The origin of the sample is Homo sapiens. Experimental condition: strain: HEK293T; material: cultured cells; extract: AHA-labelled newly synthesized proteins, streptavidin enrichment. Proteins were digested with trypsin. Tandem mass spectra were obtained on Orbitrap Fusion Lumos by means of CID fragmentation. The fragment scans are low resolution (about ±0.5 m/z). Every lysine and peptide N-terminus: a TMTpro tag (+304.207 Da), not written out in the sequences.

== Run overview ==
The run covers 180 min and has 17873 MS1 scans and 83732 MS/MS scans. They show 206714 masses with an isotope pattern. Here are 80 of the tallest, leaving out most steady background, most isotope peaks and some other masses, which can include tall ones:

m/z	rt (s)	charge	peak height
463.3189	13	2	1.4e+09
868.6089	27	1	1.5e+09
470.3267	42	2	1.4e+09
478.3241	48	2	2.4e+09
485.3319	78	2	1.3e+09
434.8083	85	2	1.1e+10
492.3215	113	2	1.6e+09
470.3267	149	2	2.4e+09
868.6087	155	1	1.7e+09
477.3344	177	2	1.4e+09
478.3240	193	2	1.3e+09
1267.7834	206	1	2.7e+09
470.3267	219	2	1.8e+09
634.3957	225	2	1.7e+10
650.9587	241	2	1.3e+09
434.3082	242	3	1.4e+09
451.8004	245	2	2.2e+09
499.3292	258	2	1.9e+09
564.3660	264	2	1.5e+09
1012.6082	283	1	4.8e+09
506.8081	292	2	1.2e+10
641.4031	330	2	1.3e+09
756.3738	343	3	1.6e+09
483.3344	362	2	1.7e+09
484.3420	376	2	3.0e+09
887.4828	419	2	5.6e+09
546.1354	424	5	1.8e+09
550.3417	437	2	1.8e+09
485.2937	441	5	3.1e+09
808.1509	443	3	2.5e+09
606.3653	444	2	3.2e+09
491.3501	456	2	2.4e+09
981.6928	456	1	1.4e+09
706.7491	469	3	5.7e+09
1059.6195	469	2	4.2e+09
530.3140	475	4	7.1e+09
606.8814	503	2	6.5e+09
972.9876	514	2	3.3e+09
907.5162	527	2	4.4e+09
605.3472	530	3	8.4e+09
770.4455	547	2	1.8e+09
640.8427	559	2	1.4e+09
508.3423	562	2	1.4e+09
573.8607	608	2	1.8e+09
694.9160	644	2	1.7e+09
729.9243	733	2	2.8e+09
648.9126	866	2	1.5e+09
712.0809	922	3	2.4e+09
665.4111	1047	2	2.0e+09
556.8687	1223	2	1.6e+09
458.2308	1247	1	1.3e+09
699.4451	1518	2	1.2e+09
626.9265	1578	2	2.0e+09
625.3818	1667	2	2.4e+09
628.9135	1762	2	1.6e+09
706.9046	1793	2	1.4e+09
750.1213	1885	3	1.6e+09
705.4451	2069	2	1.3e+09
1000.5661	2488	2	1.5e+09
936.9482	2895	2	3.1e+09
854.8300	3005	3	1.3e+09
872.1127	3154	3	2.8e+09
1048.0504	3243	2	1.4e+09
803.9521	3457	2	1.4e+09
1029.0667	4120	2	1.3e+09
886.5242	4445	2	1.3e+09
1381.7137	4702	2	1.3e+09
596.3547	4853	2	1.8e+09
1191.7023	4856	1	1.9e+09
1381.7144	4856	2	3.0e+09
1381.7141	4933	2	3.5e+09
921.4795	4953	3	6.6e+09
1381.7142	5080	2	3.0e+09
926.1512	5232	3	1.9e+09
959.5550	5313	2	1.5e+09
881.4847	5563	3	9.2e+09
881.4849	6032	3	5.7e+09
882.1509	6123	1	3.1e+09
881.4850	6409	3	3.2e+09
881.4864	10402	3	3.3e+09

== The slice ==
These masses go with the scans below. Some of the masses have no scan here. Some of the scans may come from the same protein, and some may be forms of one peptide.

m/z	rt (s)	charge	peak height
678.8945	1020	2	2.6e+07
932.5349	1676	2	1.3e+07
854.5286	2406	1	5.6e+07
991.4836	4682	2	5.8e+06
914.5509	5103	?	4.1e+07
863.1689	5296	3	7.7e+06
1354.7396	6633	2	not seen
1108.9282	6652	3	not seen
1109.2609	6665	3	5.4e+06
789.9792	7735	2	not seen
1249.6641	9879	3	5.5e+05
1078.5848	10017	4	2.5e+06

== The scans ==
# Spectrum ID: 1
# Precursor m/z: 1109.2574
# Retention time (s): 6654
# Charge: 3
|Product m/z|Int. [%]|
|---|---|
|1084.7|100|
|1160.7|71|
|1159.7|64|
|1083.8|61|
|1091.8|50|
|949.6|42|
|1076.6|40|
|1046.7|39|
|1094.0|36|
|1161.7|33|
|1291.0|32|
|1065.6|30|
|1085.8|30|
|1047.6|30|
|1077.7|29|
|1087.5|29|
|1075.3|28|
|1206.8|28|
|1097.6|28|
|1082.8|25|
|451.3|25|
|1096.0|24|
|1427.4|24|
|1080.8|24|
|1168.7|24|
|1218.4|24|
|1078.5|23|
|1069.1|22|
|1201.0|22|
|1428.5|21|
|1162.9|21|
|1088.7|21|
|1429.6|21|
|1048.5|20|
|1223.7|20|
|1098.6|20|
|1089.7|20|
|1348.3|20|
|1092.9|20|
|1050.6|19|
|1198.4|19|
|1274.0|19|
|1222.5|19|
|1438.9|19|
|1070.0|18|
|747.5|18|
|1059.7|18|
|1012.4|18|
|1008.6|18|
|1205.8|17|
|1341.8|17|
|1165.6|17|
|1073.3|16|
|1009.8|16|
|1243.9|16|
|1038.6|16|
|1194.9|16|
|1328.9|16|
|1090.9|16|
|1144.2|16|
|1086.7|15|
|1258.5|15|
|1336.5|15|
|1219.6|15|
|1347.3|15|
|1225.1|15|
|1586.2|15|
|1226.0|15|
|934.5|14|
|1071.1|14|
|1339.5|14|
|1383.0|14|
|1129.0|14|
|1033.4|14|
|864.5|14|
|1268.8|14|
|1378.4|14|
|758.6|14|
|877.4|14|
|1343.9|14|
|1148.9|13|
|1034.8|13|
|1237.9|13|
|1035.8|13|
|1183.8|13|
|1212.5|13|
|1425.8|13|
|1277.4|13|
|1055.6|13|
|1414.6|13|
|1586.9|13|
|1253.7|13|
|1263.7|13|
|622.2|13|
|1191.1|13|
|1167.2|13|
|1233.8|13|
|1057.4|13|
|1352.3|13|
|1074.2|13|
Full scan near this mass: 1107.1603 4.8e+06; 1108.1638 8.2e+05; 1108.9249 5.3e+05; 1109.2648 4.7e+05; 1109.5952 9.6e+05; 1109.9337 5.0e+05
Matches:
  EVVDEGLIPGDGLGAAGLDSSFYGHLK selected as M+1 - moderate, 75%
Protein: General transcription factor 3C polypeptide 1 (GTF3C1, Q12789), if the peptide is right
Ions assigned: b(8) (1159.7), y(19)++ (1083.8), b(20)-H2O++ (1076.6), b(7) (1046.7), b(7) isotope (1047.6), y(1) (451.3), b(4) (747.5), y(24)++ (1347.3), y(22)++ (1225.1), b(21)++ (1129.0), y(14)++ or b(15)++ (864.5), y(4) (758.6)

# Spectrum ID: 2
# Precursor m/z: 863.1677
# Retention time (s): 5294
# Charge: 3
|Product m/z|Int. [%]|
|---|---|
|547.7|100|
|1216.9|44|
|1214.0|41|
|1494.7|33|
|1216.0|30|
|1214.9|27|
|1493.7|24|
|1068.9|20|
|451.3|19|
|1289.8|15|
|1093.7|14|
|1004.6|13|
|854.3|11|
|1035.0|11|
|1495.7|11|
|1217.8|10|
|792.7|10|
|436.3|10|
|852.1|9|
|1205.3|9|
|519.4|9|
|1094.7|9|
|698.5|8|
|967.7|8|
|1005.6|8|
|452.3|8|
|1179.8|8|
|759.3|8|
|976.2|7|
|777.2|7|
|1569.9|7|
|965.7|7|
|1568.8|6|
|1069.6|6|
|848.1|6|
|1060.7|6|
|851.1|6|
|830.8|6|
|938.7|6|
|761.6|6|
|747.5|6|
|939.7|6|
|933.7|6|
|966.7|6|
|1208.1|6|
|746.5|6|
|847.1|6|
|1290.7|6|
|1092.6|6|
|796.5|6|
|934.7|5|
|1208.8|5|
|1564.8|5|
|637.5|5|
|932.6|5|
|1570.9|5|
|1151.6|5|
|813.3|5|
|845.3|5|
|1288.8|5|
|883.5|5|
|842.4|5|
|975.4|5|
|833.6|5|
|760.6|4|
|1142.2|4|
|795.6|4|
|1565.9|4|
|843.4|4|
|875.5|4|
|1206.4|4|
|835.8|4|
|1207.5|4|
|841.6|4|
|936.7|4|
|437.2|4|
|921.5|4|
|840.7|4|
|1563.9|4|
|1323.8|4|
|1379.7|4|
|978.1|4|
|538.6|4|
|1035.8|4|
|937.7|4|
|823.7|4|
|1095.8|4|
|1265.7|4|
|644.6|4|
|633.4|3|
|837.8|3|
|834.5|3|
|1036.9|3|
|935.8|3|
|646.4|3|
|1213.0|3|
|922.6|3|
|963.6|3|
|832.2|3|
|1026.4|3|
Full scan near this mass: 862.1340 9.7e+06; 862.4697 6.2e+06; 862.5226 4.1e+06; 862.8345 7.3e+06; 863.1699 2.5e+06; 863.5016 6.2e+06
Matches:
  VDNLEEFLN(deam)DPLKK - high, 90%
Protein: General transcription factor 3C polypeptide 1 (GTF3C1, Q12789)
Ions assigned: y(4)++ (547.7), b(10) (1494.7), b(13)++ (1068.9), y(1) (451.3), y(4) (1093.7), b(6) (1004.6), y(12)++ (1035.0), b(10) isotope (1495.7), y(8)++ (792.7), b(2) (519.4), y(4) isotope (1094.7), b(6) isotope (1005.6), y(1) isotope (452.3), b(4) (746.5), y(13)++ (1092.6), y(5) (1208.8), b(7) (1151.6), y(2) (883.5), b(5) (875.5), y(10)++ (921.5), y(6) (1323.8), b(9) (1379.7), y(11)++ (978.1), b(3) (633.4)

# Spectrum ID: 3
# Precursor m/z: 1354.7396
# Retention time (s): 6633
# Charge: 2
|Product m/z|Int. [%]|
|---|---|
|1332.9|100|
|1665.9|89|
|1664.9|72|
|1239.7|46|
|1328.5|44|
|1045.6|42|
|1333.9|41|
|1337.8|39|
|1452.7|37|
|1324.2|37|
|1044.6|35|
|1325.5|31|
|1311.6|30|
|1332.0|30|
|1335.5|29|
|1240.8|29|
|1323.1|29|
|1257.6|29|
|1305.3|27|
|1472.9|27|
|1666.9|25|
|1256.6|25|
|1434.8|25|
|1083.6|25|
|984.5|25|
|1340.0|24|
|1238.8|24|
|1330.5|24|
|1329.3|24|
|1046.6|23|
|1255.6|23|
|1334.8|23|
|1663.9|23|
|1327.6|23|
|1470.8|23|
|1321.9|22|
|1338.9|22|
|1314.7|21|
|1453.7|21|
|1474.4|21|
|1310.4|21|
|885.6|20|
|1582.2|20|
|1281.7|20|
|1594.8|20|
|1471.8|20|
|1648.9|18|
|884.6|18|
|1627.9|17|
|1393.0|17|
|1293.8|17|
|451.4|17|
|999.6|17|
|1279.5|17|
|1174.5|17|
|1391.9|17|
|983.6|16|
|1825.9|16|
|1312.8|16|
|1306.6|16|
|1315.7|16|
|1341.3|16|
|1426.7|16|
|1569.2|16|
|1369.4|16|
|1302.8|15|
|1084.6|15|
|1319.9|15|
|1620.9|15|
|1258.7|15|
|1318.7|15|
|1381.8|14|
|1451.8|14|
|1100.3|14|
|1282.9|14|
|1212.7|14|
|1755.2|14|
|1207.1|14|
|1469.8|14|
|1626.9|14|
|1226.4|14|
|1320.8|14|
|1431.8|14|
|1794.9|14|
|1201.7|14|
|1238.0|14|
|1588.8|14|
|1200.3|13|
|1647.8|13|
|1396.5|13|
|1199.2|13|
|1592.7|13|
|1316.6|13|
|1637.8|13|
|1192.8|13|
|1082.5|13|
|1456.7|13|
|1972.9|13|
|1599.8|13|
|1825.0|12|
Matches: not identified

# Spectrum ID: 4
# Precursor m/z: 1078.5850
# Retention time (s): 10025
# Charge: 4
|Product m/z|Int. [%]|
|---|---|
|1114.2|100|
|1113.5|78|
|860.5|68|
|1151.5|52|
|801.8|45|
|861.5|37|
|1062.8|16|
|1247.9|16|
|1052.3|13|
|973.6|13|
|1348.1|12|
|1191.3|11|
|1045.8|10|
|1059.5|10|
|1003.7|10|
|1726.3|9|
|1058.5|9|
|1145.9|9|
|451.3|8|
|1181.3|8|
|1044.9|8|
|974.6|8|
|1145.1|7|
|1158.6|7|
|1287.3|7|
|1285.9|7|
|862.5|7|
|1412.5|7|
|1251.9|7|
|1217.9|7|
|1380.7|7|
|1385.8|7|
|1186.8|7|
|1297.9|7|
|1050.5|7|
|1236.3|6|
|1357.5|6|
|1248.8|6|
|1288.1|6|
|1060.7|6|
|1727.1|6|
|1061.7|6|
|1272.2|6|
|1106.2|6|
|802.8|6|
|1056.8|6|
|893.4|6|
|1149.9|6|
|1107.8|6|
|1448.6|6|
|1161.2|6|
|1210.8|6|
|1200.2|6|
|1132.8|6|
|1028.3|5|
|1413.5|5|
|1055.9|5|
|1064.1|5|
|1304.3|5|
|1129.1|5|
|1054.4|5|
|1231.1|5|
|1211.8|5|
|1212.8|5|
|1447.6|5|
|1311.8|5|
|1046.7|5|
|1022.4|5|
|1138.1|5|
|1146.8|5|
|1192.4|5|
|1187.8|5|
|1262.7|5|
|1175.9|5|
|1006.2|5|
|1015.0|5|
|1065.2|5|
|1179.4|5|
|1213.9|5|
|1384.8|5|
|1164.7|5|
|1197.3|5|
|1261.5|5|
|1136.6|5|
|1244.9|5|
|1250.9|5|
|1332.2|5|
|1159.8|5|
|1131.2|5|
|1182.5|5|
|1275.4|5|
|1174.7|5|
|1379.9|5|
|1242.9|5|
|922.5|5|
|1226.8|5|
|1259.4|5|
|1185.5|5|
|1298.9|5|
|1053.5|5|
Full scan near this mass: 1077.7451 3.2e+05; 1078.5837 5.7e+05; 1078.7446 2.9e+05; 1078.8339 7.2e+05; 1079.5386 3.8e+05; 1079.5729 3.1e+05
Matches:
  FPPQTWLSALRPSGPALSGLLSLEAEENALPGFAEALR selected as M+1 - high, 95%
Protein: Phosphopantothenate--cysteine ligase (PPCS, Q9HAB8)
Ions assigned: y(8) (860.5), b(11)++ (801.8), y(8) isotope (861.5), b(17)++ (1062.8), b(21)++ (1247.9), y(9) (973.6), b(23)++ (1348.1), b(20)++ (1191.3), b(30)++ (1726.3), y(9) isotope (974.6), y(11) (1158.6), b(24)++ (1412.5), y(11) isotope (1159.8), b(7) (1174.7)

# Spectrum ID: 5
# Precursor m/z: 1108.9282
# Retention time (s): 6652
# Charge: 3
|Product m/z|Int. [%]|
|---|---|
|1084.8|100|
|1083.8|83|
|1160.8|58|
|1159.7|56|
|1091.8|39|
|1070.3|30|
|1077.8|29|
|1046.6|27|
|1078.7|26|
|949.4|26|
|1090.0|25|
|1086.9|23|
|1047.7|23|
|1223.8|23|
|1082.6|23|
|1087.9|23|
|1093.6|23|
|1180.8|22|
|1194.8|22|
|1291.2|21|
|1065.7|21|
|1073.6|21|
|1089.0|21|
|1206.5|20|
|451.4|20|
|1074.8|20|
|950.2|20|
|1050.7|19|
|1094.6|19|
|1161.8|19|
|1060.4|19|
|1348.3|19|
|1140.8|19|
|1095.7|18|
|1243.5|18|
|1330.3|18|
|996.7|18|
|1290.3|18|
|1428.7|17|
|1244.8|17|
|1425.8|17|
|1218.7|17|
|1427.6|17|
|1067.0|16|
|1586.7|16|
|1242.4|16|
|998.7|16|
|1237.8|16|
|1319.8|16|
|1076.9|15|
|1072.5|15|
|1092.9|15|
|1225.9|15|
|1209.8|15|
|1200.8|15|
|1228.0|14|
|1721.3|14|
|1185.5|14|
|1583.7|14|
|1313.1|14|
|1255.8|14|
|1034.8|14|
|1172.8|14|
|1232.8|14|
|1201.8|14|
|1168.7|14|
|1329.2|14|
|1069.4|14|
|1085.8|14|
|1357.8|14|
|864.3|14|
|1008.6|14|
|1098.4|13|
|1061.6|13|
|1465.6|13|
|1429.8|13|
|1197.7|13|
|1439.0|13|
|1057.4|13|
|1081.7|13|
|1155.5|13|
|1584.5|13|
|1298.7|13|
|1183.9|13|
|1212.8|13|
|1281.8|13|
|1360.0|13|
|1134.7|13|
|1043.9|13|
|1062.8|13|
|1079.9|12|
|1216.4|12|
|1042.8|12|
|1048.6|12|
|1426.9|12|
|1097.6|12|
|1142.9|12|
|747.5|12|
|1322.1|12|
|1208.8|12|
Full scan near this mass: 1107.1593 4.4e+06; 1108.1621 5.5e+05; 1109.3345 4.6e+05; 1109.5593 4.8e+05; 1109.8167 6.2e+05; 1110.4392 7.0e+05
Matches:
  EVVDEGLIPGDGLGAAGLDSSFYGHLK - high, 90%
Protein: General transcription factor 3C polypeptide 1 (GTF3C1, Q12789)
Ions assigned: y(19)++ (1083.8), b(8) (1159.7), b(7) (1046.6), y(16)++ (949.4), y(1) (451.4), b(11) (1428.7), y(9) (1357.8), y(14)++ or b(15)++ (864.3), b(11) isotope (1429.8), b(4) (747.5)

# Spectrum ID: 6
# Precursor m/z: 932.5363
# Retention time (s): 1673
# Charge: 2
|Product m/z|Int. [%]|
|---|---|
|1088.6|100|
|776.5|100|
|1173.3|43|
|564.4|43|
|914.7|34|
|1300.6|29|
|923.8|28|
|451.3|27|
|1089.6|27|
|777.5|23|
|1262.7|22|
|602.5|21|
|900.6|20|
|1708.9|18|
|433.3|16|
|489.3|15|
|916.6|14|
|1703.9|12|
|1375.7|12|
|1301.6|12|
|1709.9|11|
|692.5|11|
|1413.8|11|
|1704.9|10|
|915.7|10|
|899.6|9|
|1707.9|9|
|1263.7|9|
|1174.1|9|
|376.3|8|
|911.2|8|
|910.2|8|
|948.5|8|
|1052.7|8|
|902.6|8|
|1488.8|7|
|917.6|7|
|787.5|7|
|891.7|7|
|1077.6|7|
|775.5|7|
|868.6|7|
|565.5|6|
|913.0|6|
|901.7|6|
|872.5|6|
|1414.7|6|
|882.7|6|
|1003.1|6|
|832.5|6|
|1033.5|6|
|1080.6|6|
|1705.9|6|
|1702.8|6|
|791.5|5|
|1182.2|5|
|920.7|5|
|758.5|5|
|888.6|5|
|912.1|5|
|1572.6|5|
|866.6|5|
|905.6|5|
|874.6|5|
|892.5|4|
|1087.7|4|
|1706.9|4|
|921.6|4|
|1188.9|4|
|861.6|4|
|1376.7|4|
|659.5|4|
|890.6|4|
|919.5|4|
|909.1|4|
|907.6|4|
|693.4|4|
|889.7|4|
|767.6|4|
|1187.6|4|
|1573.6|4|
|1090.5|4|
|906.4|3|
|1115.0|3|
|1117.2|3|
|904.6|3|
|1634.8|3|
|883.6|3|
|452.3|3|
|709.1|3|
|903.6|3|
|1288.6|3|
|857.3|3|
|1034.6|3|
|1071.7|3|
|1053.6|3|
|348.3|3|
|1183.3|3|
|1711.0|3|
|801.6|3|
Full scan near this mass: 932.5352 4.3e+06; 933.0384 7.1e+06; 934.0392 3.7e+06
Matches:
  ALIGQEGDPDLK - very high, 99%
Protein: General transcription factor 3C polypeptide 1 (GTF3C1, Q12789)
Ions assigned: b(8) (1088.6), y(4) (776.5), y(2) (564.4), b(10) (1300.6), parent-H2O++ (923.8), y(1) (451.3), b(8) isotope (1089.6), y(4) isotope (777.5), y(9) (1262.7), b(3) (602.5), y(1)-H2O (433.3), b(2) (489.3), b(6) (916.6), y(10) (1375.7), b(10) isotope (1301.6), b(11) (1413.8), b(6)-NH3 (899.6), y(9) isotope (1263.7), b(1) (376.3), y(6) (948.5), y(11) (1488.8), b(6) isotope (917.6), b(5) (787.5), y(7) (1077.6), y(2) isotope (565.5), b(11) isotope (1414.7), y(4)-H2O (758.5), a(6) (888.6), y(5)-NH3 (874.6), y(10) isotope (1376.7), b(4) (659.5), y(8)-H2O (1187.6), y(1) isotope (452.3), b(8)-NH3 (1071.7), a(1) (348.3)

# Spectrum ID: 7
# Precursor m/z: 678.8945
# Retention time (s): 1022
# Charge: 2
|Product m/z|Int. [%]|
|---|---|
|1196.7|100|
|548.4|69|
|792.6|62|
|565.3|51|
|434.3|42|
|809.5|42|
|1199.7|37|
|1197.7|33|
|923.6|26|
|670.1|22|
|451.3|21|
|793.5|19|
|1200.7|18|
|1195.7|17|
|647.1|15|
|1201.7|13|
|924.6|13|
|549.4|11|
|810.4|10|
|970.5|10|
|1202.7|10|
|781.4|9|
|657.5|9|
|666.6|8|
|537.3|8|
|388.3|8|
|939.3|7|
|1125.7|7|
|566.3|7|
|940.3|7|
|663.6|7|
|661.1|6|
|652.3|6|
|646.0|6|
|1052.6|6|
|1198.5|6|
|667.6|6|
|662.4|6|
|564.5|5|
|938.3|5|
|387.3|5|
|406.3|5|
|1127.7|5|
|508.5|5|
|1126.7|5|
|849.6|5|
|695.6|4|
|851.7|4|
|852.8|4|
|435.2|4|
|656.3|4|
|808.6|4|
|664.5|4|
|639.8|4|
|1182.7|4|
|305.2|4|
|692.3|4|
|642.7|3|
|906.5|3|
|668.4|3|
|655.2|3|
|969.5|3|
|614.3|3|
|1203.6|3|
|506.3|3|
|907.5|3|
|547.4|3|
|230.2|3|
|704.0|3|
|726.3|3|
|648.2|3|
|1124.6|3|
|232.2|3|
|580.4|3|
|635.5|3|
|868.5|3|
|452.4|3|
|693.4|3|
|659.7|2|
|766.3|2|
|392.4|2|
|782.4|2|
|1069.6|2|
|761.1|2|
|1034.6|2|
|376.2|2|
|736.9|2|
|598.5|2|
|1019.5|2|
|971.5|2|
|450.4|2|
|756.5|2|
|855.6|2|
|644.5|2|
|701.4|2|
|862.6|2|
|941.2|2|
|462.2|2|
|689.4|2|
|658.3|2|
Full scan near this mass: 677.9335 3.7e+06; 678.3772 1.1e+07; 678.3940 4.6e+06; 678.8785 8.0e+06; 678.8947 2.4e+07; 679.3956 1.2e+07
Matches:
  QDLMGGK - high, 90%
Protein: Dual specificity testis-specific protein kinase 2 (TESK2, Q96S53)
Ions assigned: b(2) (548.4), b(4) (792.6), y(3) (565.3), y(1)-NH3 (434.3), y(5) (809.5), parent-H2O++ (670.1), y(1) (451.3), b(4) isotope (793.5), y(6) (924.6), b(2) isotope (549.4), y(5) isotope (810.4), y(3) isotope (566.3), y(2) (508.5), y(1)-NH3 isotope (435.2), y(3)-H2O (547.4), y(1) isotope (452.4)

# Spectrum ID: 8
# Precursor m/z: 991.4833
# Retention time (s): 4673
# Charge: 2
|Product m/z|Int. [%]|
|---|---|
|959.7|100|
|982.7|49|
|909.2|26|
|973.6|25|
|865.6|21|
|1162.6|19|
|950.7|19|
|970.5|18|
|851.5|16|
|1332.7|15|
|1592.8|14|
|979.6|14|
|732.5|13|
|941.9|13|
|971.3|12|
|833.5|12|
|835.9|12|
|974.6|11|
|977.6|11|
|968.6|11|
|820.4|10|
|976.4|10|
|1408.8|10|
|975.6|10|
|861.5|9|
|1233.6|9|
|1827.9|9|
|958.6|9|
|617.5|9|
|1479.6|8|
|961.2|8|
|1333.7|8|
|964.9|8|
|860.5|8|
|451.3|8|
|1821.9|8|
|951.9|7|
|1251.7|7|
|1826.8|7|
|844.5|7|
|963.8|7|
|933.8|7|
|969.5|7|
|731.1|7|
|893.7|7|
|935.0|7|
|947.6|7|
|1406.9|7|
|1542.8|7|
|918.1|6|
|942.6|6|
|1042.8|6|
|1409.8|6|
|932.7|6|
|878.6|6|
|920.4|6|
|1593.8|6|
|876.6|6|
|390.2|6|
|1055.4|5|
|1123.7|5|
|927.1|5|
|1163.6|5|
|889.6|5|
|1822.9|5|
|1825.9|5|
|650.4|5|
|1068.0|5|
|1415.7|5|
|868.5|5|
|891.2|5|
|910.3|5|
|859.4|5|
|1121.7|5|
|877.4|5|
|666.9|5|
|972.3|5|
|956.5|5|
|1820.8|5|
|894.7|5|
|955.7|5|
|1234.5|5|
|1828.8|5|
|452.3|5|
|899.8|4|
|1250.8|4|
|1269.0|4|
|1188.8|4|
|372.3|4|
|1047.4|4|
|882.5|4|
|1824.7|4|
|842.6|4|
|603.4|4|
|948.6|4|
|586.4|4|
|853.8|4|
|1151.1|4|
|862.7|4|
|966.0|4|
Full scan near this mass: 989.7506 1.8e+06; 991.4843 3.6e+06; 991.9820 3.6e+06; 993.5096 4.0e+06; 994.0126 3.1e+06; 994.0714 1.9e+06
Matches:
  ALQDEWDAVM(ox)LHSF - very high, 99%
Protein: Pre-mRNA-processing factor 19 (PRPF19, Q9UMS4)
Ions assigned: parent-H2O++ (982.7), b(13)++ (909.2), b(12)++ (865.6), b(7) (1162.6), b(9) (1332.7), b(11) (1592.8), b(4) (732.5), a(5) (833.5), y(7) (820.4), b(5) (861.5), b(8) (1233.6), b(3) (617.5), b(10) (1479.6), b(9) isotope (1333.7), b(5)-NH3 (844.5), b(11) isotope (1593.8), y(3) (390.2), b(7) isotope (1163.6), y(5) (650.4), b(8) isotope (1234.5), y(3)-H2O (372.3), b(6) (1047.4)

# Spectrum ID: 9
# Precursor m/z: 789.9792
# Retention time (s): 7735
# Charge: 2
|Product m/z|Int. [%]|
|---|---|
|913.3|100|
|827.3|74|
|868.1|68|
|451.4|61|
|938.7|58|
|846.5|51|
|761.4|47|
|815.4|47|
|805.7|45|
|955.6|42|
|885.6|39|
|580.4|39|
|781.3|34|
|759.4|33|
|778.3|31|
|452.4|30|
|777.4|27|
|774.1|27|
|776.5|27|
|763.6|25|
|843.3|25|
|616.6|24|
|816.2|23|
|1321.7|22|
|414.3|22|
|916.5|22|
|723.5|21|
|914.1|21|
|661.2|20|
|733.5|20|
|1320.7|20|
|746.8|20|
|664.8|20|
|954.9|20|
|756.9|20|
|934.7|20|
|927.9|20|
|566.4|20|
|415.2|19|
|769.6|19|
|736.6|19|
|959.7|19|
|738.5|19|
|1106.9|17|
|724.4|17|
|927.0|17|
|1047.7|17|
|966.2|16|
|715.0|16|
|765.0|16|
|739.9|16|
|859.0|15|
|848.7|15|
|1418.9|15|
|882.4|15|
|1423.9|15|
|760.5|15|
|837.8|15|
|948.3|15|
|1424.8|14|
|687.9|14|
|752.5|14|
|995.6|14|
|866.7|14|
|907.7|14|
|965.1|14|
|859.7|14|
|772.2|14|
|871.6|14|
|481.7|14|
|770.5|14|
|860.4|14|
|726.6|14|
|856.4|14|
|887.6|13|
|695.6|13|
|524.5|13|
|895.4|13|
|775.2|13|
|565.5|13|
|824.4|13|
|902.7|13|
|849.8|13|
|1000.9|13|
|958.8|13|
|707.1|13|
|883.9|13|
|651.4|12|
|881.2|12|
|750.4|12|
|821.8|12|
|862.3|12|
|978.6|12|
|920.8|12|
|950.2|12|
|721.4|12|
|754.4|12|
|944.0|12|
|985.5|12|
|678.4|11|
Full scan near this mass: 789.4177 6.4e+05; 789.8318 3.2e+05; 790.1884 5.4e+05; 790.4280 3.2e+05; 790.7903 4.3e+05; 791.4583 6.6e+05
Matches: unidentified

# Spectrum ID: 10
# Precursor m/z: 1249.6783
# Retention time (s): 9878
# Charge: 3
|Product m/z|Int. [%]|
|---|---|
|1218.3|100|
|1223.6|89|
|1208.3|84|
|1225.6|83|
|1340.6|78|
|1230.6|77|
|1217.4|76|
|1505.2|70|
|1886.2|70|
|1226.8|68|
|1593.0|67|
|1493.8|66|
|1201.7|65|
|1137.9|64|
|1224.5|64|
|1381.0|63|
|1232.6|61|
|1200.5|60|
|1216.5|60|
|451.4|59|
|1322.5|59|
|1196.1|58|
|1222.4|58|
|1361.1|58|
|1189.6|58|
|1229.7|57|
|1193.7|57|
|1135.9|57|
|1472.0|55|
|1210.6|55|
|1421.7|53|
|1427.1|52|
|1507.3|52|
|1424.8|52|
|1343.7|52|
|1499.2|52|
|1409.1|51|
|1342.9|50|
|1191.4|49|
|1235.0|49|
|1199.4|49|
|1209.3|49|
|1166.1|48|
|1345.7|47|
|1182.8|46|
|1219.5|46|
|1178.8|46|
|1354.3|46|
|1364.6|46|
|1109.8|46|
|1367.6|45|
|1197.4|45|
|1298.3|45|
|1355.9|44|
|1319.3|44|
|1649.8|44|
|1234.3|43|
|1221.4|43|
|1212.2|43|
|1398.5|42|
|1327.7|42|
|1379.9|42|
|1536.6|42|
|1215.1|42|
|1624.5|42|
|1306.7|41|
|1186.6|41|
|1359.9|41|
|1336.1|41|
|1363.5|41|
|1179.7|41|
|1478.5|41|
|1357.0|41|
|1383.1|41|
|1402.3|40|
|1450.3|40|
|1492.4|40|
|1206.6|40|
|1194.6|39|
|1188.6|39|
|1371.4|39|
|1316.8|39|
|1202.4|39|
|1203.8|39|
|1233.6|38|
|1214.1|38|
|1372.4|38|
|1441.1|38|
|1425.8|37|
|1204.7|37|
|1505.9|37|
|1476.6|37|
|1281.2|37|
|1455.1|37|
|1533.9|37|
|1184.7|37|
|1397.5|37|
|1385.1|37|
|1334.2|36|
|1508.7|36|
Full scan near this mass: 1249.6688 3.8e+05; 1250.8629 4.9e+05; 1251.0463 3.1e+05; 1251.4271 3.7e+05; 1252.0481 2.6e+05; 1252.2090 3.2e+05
Matches: none found

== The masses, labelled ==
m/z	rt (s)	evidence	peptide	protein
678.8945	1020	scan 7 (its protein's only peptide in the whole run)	QDLMGGK	TESK2 (rests on one peptide)
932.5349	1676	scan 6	ALIGQEGDPDLK	GTF3C1
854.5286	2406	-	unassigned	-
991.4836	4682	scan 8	ALQDEWDAVM(ox)LHSF	PRPF19
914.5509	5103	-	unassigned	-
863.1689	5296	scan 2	VDNLEEFLN(deam)DPLKK	GTF3C1
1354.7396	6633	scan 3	unassigned	-
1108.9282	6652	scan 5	EVVDEGLIPGDGLGAAGLDSSFYGHLK	GTF3C1
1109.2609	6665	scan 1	EVVDEGLIPGDGLGAAGLDSSFYGHLK selected as M+1 (uncertain)	GTF3C1, if the peptide is right
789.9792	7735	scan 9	unassigned	-
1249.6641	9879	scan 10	unassigned	-
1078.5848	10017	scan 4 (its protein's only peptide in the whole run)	FPPQTWLSALRPSGPALSGLLSLEAEENALPGFAEALR selected as M+1	PPCS (rests on one peptide)

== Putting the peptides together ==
- Scans 2, 5 and 6: 3 peptides of General transcription factor 3C polypeptide 1 (GTF3C1, Q12789). These scans cover residues 161-172, 927-940 and 1102-1128 of its 2109 residues. Scan 1 may belong here too.